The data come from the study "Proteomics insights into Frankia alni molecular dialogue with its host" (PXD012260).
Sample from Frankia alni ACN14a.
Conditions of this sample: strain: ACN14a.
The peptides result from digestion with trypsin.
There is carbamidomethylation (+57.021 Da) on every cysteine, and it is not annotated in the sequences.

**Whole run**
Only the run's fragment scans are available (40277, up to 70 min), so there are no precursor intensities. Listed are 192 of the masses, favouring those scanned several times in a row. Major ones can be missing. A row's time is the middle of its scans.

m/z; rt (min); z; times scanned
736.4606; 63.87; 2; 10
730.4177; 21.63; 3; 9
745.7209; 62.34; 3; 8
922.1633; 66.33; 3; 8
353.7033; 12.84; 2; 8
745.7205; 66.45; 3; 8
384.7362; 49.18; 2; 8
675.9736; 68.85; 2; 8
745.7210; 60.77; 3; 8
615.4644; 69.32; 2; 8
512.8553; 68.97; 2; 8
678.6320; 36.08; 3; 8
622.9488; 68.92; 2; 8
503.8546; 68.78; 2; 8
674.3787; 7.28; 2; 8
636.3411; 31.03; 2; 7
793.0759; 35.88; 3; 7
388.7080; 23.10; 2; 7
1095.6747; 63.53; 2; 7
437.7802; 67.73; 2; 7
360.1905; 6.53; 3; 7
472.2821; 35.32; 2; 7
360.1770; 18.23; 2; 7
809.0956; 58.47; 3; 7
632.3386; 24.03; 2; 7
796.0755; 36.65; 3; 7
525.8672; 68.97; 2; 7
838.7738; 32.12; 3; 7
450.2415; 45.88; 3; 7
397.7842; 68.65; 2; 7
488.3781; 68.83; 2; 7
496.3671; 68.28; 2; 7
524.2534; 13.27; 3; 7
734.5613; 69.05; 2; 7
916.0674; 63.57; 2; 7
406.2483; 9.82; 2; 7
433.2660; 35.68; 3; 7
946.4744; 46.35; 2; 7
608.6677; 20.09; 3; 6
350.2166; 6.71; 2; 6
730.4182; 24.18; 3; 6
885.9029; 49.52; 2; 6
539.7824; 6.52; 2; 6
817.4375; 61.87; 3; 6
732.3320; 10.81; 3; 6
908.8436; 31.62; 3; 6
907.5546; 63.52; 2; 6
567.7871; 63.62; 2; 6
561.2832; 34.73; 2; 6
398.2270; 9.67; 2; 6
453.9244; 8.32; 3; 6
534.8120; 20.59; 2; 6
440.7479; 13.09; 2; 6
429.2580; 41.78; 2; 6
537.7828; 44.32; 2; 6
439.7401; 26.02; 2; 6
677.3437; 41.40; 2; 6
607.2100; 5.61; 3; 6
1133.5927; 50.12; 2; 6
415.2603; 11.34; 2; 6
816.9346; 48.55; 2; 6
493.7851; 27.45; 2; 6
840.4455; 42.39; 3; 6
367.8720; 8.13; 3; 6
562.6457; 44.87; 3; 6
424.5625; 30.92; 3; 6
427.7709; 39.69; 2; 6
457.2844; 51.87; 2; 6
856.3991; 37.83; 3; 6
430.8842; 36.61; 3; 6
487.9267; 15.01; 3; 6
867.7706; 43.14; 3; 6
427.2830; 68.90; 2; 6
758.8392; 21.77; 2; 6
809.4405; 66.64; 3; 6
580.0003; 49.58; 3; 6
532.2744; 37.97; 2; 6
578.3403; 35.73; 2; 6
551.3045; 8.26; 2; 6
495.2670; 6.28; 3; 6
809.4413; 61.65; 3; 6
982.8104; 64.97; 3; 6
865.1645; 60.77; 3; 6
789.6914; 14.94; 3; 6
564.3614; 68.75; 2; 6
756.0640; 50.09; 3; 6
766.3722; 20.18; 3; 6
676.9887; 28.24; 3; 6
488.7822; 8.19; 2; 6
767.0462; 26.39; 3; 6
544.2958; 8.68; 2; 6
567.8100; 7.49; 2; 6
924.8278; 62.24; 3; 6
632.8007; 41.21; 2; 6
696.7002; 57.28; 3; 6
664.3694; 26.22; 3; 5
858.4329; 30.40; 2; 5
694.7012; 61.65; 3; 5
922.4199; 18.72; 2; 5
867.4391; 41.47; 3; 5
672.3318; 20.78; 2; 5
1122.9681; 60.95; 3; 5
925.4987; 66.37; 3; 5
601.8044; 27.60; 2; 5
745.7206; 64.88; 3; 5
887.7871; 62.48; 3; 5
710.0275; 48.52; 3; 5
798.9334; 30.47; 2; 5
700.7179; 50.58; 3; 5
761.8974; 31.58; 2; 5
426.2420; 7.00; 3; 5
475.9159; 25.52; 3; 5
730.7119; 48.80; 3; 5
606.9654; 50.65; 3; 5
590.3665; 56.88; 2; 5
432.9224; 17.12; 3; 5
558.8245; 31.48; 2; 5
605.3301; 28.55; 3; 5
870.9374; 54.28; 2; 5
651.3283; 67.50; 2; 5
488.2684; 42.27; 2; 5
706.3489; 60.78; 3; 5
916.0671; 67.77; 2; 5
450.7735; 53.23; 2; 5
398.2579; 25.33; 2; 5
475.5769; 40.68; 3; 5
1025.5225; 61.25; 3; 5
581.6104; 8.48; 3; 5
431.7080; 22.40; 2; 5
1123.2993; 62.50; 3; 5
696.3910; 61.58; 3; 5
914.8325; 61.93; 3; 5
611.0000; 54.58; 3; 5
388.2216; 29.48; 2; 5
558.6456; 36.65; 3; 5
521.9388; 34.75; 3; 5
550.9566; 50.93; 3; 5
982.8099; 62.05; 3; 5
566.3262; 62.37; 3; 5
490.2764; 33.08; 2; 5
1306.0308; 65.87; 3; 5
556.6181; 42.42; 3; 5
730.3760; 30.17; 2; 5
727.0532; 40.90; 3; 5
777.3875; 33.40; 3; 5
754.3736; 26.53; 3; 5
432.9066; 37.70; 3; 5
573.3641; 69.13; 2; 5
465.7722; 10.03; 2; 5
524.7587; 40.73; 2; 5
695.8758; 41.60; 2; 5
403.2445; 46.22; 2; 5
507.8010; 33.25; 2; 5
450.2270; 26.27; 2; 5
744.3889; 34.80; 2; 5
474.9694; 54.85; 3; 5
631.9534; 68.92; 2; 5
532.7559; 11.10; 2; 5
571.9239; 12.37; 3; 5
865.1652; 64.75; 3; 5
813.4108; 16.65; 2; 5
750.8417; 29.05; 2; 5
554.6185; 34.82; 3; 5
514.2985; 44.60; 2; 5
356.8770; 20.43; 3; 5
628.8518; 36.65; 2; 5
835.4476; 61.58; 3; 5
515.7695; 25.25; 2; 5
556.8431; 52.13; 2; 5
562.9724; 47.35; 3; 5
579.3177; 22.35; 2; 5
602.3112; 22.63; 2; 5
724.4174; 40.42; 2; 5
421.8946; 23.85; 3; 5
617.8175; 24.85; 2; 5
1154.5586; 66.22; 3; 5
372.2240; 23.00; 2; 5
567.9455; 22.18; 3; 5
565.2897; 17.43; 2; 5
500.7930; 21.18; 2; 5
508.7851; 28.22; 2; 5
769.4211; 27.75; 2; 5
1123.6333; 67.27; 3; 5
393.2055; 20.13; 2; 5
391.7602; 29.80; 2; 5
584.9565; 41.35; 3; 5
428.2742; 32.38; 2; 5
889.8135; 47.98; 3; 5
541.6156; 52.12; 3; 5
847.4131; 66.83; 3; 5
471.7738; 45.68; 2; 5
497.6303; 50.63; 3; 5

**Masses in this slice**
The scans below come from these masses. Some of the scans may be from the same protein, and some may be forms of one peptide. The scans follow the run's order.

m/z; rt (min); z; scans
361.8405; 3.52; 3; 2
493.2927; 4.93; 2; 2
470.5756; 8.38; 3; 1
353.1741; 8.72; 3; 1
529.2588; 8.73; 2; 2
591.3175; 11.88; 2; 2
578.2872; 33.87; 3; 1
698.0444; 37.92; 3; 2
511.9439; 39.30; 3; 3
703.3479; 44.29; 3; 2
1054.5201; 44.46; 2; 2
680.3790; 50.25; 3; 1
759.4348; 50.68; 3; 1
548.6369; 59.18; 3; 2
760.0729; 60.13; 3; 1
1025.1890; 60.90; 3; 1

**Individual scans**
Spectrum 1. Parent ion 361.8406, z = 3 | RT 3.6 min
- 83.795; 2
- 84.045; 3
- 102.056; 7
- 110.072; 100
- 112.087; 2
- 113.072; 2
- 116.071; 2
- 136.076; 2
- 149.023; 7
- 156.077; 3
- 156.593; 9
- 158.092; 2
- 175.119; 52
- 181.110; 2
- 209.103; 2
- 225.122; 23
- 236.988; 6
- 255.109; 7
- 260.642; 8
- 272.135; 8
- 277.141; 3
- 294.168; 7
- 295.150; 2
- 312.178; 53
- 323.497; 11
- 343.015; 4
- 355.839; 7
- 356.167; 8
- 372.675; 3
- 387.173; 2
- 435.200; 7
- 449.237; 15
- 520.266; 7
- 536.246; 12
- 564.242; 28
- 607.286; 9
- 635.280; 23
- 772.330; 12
Best match: DRYEAHHR
Posterior probability: 0.99
Protein: ATP-dependent protease, Hsp 100, part of multi-chaperone system with DnaK, DnaJ, and GrpE (clpB, Q0RB85)
Annotated peaks: 84.045 Imm-E-H2O, 102.056 Imm-E, 110.072 Imm-H, 112.087 Imm-R-NH3, 136.076 Imm-Y, 156.593 y(2)++, 158.092 y(1)-NH3, 175.119 y(1), 181.110 AH-CO internal, 209.103 AH internal, 225.122 y(3)++, 255.109 b(2)-NH3, 260.642 y(4)++, 272.135 b(2), 294.168 y(2)-H2O, 295.150 y(2)-NH3, 312.178 y(2), 323.497 y(7)+++, 355.839 p-H2O+++, 356.167 p-NH3+++, 435.200 b(3), 449.237 y(3), 536.246 a(4), 564.242 b(4), 607.286 a(5), 635.280 b(5)

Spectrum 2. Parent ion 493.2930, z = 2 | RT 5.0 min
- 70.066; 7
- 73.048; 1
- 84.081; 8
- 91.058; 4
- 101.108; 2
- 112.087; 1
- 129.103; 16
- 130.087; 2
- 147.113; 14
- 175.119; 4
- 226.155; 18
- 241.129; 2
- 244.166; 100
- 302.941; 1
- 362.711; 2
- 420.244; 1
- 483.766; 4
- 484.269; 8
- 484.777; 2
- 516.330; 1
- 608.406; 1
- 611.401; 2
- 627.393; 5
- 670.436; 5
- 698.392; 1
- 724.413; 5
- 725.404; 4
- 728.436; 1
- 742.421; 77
Best match: TRAGLKDPK
Posterior probability: 0.99
Protein: ATP-dependent protease, Hsp 100, part of multi-chaperone system with DnaK, DnaJ, and GrpE (clpB, Q0RB85)
Annotated peaks: 70.066 Imm-P, 84.081 Imm-K-NH3, 101.108 Imm-K, 112.087 Imm-R-NH3, 129.103 y(1)-H2O, 130.087 y(1)-NH3, 147.113 y(1), 226.155 y(2)-H2O, 241.129 b(2)-NH3, 244.166 y(2), 362.711 b(7)-H2O++, 420.244 b(8)++, 484.777 p-NH3++, 627.393 b(6), 724.413 b(7)-H2O, 728.436 y(7), 742.421 b(7)

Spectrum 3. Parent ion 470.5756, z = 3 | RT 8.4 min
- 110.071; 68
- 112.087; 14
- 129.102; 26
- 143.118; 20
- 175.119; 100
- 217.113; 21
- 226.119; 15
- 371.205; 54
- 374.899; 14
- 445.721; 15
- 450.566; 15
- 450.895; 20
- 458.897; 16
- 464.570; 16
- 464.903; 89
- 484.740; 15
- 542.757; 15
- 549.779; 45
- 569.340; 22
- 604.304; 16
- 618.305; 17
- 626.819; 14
Best match: GLRDRYEAHHR
Posterior probability: 0.50
Protein: ATP-dependent protease, Hsp 100, part of multi-chaperone system with DnaK, DnaJ, and GrpE (clpB, Q0RB85), if the peptide is right
Annotated peaks: 110.071 Imm-H, 112.087 Imm-R-NH3, 143.118 a(2), 175.119 y(1), 445.721 b(7)++, 464.570 p-H2O+++, 464.903 p-NH3+++, 484.740 y(7)++, 549.779 b(9)++, 618.305 b(10)++

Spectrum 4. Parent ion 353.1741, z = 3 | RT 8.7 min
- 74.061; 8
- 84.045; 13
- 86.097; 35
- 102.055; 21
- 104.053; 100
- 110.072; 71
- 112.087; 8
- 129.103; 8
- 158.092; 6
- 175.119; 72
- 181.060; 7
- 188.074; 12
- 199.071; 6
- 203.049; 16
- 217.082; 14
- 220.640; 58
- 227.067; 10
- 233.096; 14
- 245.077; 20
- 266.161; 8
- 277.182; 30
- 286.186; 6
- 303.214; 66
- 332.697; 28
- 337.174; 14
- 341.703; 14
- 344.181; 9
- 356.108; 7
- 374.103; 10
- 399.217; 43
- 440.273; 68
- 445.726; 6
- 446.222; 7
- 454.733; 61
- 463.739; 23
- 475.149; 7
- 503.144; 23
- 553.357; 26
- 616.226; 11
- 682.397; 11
Best match: MEDELHKR
Posterior probability: 0.99
Protein: ATP-dependent protease, Hsp 100, part of multi-chaperone system with DnaK, DnaJ, and GrpE (clpB, Q0RB85)
Annotated peaks: 84.045 Imm-E-H2O, 86.097 Imm-L/I, 102.055 Imm-E, 104.053 Imm-M, 110.072 Imm-H, 112.087 Imm-R-NH3, 158.092 y(1)-NH3, 175.119 y(1), 217.082 ED-CO internal, 220.640 y(3)++, 227.067 ED-H2O internal, 233.096 a(2), 245.077 ED internal, 266.161 HK internal, 277.182 y(4)++, 286.186 y(2)-NH3, 303.214 y(2), 332.697 y(5)-H2O++, 341.703 y(5)++, 399.217 y(6)++, 440.273 y(3), 454.733 y(7)-H2O++, 463.739 y(7)++, 553.357 y(4), 682.397 y(5)

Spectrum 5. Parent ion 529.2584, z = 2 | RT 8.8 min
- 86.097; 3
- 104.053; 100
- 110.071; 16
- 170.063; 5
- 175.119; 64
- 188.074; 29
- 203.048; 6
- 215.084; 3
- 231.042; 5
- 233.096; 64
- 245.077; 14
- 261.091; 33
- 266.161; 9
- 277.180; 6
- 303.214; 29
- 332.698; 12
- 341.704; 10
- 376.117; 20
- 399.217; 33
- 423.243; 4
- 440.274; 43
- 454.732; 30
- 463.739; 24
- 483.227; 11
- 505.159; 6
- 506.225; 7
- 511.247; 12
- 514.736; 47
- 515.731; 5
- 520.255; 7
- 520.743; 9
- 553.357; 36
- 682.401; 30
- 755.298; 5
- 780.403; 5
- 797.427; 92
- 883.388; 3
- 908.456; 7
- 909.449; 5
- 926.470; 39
The same neutral mass as scan 4, in a different charge state and at about the same time. Recurring here: scan 4's y(2), y(3), y(4), y(4)++, y(5), y(5)++, y(6)++ and y(7)++.
Best match: MEDELHKR
Posterior probability: 0.99
Protein: ATP-dependent protease, Hsp 100, part of multi-chaperone system with DnaK, DnaJ, and GrpE (clpB, Q0RB85)
Annotated peaks: 86.097 Imm-L/I, 104.053 Imm-M, 110.071 Imm-H, 175.119 y(1), 233.096 a(2), 245.077 ED internal, 261.091 b(2), 266.161 HK internal, 277.180 y(4)++, 303.214 y(2), 332.698 y(5)-H2O++, 341.704 y(5)++, 376.117 b(3), 399.217 y(6)++, 423.243 y(3)-NH3, 440.274 y(3), 454.732 y(7)-H2O++, 463.739 y(7)++, 505.159 b(4), 520.255 p-H2O++, 520.743 p-NH3++, 553.357 y(4), 682.401 y(5), 755.298 b(6), 780.403 y(6)-NH3, 797.427 y(6), 908.456 y(7)-H2O, 909.449 y(7)-NH3, 926.470 y(7)

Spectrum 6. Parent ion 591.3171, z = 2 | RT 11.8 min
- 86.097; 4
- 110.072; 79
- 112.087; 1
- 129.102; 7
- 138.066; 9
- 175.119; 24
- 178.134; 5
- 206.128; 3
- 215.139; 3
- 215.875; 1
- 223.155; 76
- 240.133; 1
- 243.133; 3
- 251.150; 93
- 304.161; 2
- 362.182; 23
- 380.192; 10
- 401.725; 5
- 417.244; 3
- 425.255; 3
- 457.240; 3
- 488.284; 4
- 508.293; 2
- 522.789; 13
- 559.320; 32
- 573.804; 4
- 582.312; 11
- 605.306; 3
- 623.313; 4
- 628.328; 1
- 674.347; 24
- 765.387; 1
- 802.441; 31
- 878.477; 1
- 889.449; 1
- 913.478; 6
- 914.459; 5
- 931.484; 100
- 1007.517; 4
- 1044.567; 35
Best match: HLEKDAALER
Posterior probability: 0.99
Protein: ATP-dependent protease, Hsp 100, part of multi-chaperone system with DnaK, DnaJ, and GrpE (clpB, Q0RB85)
Annotated peaks: 86.097 Imm-L/I, 110.072 Imm-H, 112.087 Imm-R-NH3, 175.119 y(1), 215.139 LE-CO internal, 223.155 a(2), 243.133 LE internal, 251.150 b(2), 304.161 y(2), 362.182 b(3)-H2O, 380.192 b(3), 401.725 y(7)++, 417.244 y(3), 457.240 y(8)-H2O++, 488.284 y(4), 508.293 b(4), 522.789 y(9)++, 559.320 y(5), 582.312 p-H2O++, 605.306 b(5)-H2O, 623.313 b(5), 674.347 y(6), 765.387 b(7), 802.441 y(7), 878.477 b(8), 913.478 y(8)-H2O, 914.459 y(8)-NH3, 931.484 y(8), 1007.517 b(9), 1044.567 y(9)

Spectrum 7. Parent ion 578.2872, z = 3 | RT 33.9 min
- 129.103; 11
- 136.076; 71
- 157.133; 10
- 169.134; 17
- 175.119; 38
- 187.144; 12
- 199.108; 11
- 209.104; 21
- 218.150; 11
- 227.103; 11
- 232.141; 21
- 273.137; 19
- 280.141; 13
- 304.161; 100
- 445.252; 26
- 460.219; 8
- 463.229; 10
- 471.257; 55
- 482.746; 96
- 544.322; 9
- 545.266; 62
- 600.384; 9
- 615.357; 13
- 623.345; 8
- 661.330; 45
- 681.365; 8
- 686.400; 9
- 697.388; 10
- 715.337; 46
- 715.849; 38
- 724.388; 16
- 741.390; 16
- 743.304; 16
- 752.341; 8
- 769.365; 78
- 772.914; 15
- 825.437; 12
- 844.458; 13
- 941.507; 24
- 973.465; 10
Best match: RMTAPPDLREFDER
Posterior probability: 0.60
Protein: ATP-dependent protease, Hsp 100, part of multi-chaperone system with DnaK, DnaJ, and GrpE (clpB, Q0RB85), if the peptide is right
Annotated peaks: 175.119 y(1), 304.161 y(2), 482.746 y(7)++, 752.341 b(7)-NH3, 769.365 b(7)

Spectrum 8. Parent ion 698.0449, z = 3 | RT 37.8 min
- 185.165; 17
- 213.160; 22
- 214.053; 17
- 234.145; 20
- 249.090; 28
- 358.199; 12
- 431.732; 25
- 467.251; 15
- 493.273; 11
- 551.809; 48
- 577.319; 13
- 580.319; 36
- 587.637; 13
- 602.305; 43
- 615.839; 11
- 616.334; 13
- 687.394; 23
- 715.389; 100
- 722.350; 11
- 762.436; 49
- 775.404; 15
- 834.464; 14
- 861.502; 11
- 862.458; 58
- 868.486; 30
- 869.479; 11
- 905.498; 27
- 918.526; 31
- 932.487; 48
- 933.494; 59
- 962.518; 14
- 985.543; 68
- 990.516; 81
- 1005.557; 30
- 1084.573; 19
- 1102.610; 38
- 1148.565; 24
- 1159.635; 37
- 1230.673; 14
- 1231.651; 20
Best match: RPGGSFIFAGPSGVGKTELSK
Posterior probability: 0.99
Protein: ATP-dependent protease, Hsp 100, part of multi-chaperone system with DnaK, DnaJ, and GrpE (clpB, Q0RB85)
Annotated peaks: 234.145 y(2), 358.199 b(7)++, 431.732 b(8)++, 467.251 b(9)++, 551.809 y(11)++, 577.319 y(5), 580.319 y(12)++, 602.305 b(6), 615.839 y(13)++, 687.394 a(7), 715.389 b(7), 762.436 y(7), 834.464 a(8), 861.502 y(8), 862.458 b(8), 905.498 a(9), 918.526 y(9), 933.494 b(9), 962.518 a(10), 990.516 b(10), 1005.557 y(10), 1102.610 y(11), 1159.635 y(12), 1230.673 y(13)

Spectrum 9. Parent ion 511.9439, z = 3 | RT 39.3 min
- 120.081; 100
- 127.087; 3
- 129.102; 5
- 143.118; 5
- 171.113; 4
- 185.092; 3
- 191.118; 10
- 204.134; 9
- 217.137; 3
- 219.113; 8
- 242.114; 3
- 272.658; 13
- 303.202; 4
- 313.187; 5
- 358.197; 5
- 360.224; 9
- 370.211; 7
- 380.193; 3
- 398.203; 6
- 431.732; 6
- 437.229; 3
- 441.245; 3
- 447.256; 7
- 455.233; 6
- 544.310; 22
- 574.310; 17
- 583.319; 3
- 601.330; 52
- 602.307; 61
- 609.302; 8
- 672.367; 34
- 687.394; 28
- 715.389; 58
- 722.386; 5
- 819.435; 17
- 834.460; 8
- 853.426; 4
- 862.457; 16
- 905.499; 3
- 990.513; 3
Compared with scan 8, this peptide measures about 558.30 Da lighter. Shared peaks include that scan's b(6), b(7), b(7)++, b(8), b(8)++ and b(10). Shifted by that mass: scan 8's y(7) to 204.134 (y(2) here), y(8) to 303.202 (y(3) here), y(9) to 360.224 (y(4) here), y(10) to 447.256 (y(5) here), y(11) to 544.310 (y(6) here).
Best match: RPGGSFIFAGPSGVGK
Posterior probability: 0.99
Protein: ATP-dependent protease, Hsp 100, part of multi-chaperone system with DnaK, DnaJ, and GrpE (clpB, Q0RB85)
Annotated peaks: 120.081 Imm-F, 129.102 y(1)-H2O, 185.092 PS internal, 191.118 FA-CO internal, 204.134 y(2), 219.113 FA internal, 242.114 GPS internal, 272.658 y(6)++, 303.202 y(3), 358.197 b(7)++, 360.224 y(4), 398.203 PSGVG internal, 431.732 b(8)++, 437.229 b(5)-H2O, 447.256 y(5), 455.233 b(5), 544.310 y(6), 574.310 a(6), 583.319 y(7)-H2O, 601.330 y(7), 602.307 b(6), 672.367 y(8), 687.394 a(7), 715.389 b(7), 819.435 y(9), 834.460 a(8), 862.457 b(8), 990.513 b(10)

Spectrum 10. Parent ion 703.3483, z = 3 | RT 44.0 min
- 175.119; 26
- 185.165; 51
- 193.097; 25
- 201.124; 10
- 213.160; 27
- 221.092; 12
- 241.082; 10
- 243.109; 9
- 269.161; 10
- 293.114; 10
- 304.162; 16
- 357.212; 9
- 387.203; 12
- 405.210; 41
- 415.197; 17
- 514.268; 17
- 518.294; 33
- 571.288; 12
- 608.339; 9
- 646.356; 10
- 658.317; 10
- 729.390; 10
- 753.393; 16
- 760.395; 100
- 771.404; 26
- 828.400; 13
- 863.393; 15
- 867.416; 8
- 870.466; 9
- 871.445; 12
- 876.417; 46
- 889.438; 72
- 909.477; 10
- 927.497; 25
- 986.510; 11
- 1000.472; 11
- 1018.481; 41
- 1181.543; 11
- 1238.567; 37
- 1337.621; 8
Best match: LVGSPPGYVGYEEGGQLTER
Posterior probability: 0.99
Protein: ATP-dependent protease, Hsp 100, part of multi-chaperone system with DnaK, DnaJ, and GrpE (clpB, Q0RB85)
Annotated peaks: 175.119 y(1), 185.165 a(2), 193.097 GY-CO internal, 213.160 b(2), 221.092 GY internal, 243.109 GGQ internal, 293.114 YE internal, 304.162 y(2), 357.212 b(4), 387.203 y(3)-H2O, 405.210 y(3), 415.197 PPGY internal, 514.268 PPGYV internal, 518.294 y(4), 571.288 PPGYVG internal, 608.339 b(7), 646.356 y(5), 753.393 b(8)-H2O, 760.395 y(7), 771.404 b(8), 867.416 y(16)-H2O++, 870.466 b(9), 876.417 y(16)++, 889.438 y(8), 909.477 b(10)-H2O, 927.497 b(10), 1000.472 y(9)-H2O, 1018.481 y(9), 1181.543 y(10), 1238.567 y(11)

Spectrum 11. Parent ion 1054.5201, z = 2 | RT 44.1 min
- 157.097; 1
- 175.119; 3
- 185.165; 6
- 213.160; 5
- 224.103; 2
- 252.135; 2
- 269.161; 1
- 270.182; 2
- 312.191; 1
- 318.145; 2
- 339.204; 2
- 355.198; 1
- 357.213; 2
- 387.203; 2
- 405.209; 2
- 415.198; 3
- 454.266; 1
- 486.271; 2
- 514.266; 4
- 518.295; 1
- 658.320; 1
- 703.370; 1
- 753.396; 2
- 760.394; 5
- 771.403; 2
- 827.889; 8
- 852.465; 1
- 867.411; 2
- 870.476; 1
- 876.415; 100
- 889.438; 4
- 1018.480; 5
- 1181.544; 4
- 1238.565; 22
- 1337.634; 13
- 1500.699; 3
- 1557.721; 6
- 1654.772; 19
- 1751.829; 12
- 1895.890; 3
Same neutral mass as scan 10, in a different charge state and at about the same time. Recurring here: that scan's y(3), y(4), y(7), y(8), y(9), y(10), y(11) and y(16)++.
Best match: LVGSPPGYVGYEEGGQLTER
Posterior probability: 0.99
Protein: ATP-dependent protease, Hsp 100, part of multi-chaperone system with DnaK, DnaJ, and GrpE (clpB, Q0RB85)
Annotated peaks: 157.097 VG internal, 175.119 y(1), 185.165 a(2), 213.160 b(2), 252.135 PPG internal, 270.182 b(3), 318.145 PGY internal, 339.204 b(4)-H2O, 357.213 b(4), 387.203 y(3)-H2O, 405.209 y(3), 415.198 PPGY internal, 454.266 b(5), 514.266 PPGYV internal, 518.295 y(4), 703.370 y(6), 753.396 b(8)-H2O, 760.394 y(7), 771.403 b(8), 827.889 y(15)++, 852.465 b(9)-H2O, 867.411 y(16)-H2O++, 870.476 b(9), 876.415 y(16)++, 889.438 y(8), 1018.480 y(9), 1181.544 y(10), 1238.565 y(11), 1337.634 y(12), 1500.699 y(13), 1557.721 y(14), 1654.772 y(15), 1751.829 y(16), 1895.890 y(18)

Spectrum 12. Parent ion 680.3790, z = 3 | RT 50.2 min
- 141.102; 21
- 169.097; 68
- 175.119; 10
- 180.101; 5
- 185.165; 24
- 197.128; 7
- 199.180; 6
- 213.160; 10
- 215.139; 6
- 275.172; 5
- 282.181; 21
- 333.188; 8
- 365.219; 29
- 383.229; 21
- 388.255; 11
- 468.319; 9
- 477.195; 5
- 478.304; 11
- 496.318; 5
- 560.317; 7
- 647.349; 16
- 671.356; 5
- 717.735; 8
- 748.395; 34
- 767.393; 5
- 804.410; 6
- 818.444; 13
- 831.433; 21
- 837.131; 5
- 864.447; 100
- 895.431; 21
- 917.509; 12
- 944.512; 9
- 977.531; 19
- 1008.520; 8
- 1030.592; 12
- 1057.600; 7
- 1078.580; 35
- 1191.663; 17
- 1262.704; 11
Best match: LVDFKNTVLIM[Oxidation]TSNLGTR at M+1
Posterior probability: 0.90
Protein: ATP-dependent protease, Hsp 100, part of multi-chaperone system with DnaK, DnaJ, and GrpE (clpB, Q0RB85)
Annotated peaks: 175.119 y(1), 185.165 a(2), 213.160 b(2), 333.188 y(3), 560.317 y(5), 647.349 y(6), 748.395 y(7), 818.444 b(7), 831.433 y(8)-CH4SO, 895.431 y(8), 917.509 b(8), 944.512 y(9)-CH4SO, 1008.520 y(9), 1030.592 b(9), 1057.600 y(10)-CH4SO

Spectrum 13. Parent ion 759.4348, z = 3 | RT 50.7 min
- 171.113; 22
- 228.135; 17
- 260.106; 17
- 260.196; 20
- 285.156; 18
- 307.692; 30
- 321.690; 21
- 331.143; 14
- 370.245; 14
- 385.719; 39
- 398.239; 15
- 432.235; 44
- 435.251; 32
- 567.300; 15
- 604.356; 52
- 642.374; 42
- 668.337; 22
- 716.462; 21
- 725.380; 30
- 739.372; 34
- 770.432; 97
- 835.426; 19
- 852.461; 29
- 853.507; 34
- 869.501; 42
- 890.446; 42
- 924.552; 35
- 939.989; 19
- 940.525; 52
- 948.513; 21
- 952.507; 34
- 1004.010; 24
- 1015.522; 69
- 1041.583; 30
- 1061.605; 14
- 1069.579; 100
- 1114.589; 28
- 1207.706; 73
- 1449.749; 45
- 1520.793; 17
Best match: RFQPIQVAEPSVAHTIEILK
Posterior probability: 0.90
Protein: ATP-dependent protease, Hsp 100, part of multi-chaperone system with DnaK, DnaJ, and GrpE (clpB, Q0RB85)
Annotated peaks: 228.135 QV internal, 260.196 y(2), 321.690 b(5)++, 385.719 b(6)++, 432.235 b(3), 435.251 b(7)++, 604.356 y(11)++, 642.374 b(5), 716.462 y(6), 770.432 b(6), 853.507 y(7), 869.501 b(7), 924.552 y(8), 952.507 b(17)++, 1041.583 a(9), 1069.579 b(9), 1207.706 y(11)
Apparently also in the isolation window: LGVGAVCVAPTHVYLAAASTYR, charge 3, m/z 759.40; its peaks: 171.113 b(2), 398.239 b(5), 668.337 y(6), 739.372 y(7), 852.461 y(8), 1015.522 y(9), 1114.589 y(10), 1449.749 y(13), 1520.793 y(14)

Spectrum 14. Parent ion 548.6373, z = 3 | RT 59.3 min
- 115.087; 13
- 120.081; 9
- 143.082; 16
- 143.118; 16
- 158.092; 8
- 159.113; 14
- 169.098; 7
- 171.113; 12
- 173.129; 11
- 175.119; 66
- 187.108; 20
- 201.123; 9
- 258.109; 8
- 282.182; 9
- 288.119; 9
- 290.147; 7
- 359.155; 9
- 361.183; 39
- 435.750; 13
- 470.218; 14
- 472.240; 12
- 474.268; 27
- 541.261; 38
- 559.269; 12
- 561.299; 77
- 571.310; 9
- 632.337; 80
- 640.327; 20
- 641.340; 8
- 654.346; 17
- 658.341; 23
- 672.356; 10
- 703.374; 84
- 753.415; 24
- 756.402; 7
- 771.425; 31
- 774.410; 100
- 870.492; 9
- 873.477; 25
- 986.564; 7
Best match: VSITDAALVAAASLADR
Posterior probability: 0.99
Protein: ATP-dependent protease, Hsp 100, part of multi-chaperone system with DnaK, DnaJ, and GrpE (clpB, Q0RB85)
Annotated peaks: 115.087 AA-CO internal, 143.082 AA internal, 143.118 VA-CO internal, 158.092 y(1)-NH3, 159.113 a(2), 169.098 b(2)-H2O, 171.113 VA internal, 173.129 SI-CO internal, 175.119 y(1), 187.108 b(2), 201.123 SI internal, 258.109 DAA internal, 282.182 b(3)-H2O, 288.119 TDA internal, 290.147 y(2), 359.155 TDAA internal, 361.183 y(3), 474.268 y(4), 561.299 y(5), 632.337 y(6), 640.327 b(7)-H2O, 658.341 b(7), 703.374 y(7), 753.415 b(8)-H2O, 756.402 y(8)-H2O, 771.425 b(8), 774.410 y(8), 870.492 b(9), 873.477 y(9), 986.564 y(10)

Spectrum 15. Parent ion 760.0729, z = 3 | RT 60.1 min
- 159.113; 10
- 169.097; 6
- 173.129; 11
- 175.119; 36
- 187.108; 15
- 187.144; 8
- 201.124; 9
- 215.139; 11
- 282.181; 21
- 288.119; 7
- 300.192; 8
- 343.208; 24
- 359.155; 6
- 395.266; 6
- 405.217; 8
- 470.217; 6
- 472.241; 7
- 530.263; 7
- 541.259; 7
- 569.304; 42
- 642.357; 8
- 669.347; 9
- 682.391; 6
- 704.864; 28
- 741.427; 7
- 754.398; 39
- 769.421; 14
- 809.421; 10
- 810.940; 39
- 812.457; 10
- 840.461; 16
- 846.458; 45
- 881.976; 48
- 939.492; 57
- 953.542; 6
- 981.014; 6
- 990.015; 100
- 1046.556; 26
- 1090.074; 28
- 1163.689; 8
Best match: VSITDAALVAAASLADRYISDR
Posterior probability: 0.99
Protein: ATP-dependent protease, Hsp 100, part of multi-chaperone system with DnaK, DnaJ, and GrpE (clpB, Q0RB85)
Annotated peaks: 159.113 a(2), 169.097 b(2)-H2O, 173.129 SI-CO internal, 175.119 y(1), 187.108 b(2), 187.144 IT-CO internal, 201.124 SI internal, 215.139 IT internal, 282.181 b(3)-H2O, 288.119 TDA internal, 300.192 b(3), 359.155 TDAA internal, 405.217 y(6)++, 669.347 y(12)++, 704.864 y(13)++, 754.398 y(14)++, 809.421 y(6), 810.940 y(15)++, 846.458 y(16)++, 881.976 y(17)++, 939.492 y(18)++, 981.014 y(19)-H2O++, 990.015 y(19)++, 1046.556 y(20)++, 1090.074 y(21)++

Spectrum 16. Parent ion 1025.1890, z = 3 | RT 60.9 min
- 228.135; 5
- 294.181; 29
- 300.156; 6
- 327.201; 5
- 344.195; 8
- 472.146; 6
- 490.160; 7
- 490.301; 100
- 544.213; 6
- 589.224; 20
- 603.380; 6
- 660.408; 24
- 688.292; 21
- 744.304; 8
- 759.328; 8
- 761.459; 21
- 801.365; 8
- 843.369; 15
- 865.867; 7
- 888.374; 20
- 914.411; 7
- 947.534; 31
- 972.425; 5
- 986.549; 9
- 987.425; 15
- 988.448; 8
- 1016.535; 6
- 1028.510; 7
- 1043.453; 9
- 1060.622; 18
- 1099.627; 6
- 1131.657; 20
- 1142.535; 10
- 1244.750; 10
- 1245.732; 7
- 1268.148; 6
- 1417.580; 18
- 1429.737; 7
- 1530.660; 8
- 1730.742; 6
Best match: AGDMDVVAEVGDEEIAEVLAIWTGIPVFK
Posterior probability: 0.99
Protein: ATP-dependent protease, Hsp 100, part of multi-chaperone system with DnaK, DnaJ, and GrpE (clpB, Q0RB85)
Annotated peaks: 294.181 y(2), 300.156 VAE internal, 344.195 PVF internal, 472.146 b(5)-H2O, 490.160 b(5), 490.301 y(4), 589.224 b(6), 603.380 y(5), 660.408 y(6), 688.292 b(7), 759.328 b(8), 761.459 y(7), 888.374 b(9), 947.534 y(8), 1060.622 y(9), 1131.657 y(10), 1244.750 y(11), 1417.580 b(14), 1530.660 b(15), 1730.742 b(17)

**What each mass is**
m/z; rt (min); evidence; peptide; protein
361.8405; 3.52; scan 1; DRYEAHHR; clpB
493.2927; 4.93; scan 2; TRAGLKDPK; clpB
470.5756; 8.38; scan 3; GLRDRYEAHHR (only a guess); clpB, if the peptide is right
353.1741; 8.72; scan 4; MEDELHKR; clpB
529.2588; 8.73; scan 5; MEDELHKR; clpB
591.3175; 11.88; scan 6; HLEKDAALER; clpB
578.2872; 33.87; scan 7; RMTAPPDLREFDER (uncertain); clpB, if the peptide is right
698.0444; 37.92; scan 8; RPGGSFIFAGPSGVGKTELSK; clpB
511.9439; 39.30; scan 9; RPGGSFIFAGPSGVGK; clpB
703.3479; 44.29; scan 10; LVGSPPGYVGYEEGGQLTER; clpB
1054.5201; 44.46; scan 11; LVGSPPGYVGYEEGGQLTER; clpB
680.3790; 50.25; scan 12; LVDFKNTVLIM[Oxidation]TSNLGTR at M+1; clpB
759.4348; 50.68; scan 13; RFQPIQVAEPSVAHTIEILK; clpB
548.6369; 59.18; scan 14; VSITDAALVAAASLADR; clpB
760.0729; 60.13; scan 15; VSITDAALVAAASLADRYISDR; clpB
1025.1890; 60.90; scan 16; AGDMDVVAEVGDEEIAEVLAIWTGIPVFK; clpB

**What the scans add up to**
- Scans 1, 2, 4, 5, 6, 8, 9, 10, 11, 12, 13, 14, 15 and 16: 12 peptides of ATP-dependent protease, Hsp 100, part of multi-chaperone system with DnaK, DnaJ, and GrpE (clpB, Q0RB85). These scans cover residues 328-357, 361-390, 467-495, 507-514, 532-561, 591-610 and 651-668 of its 834 residues. Scans 3 and 7 may belong here too.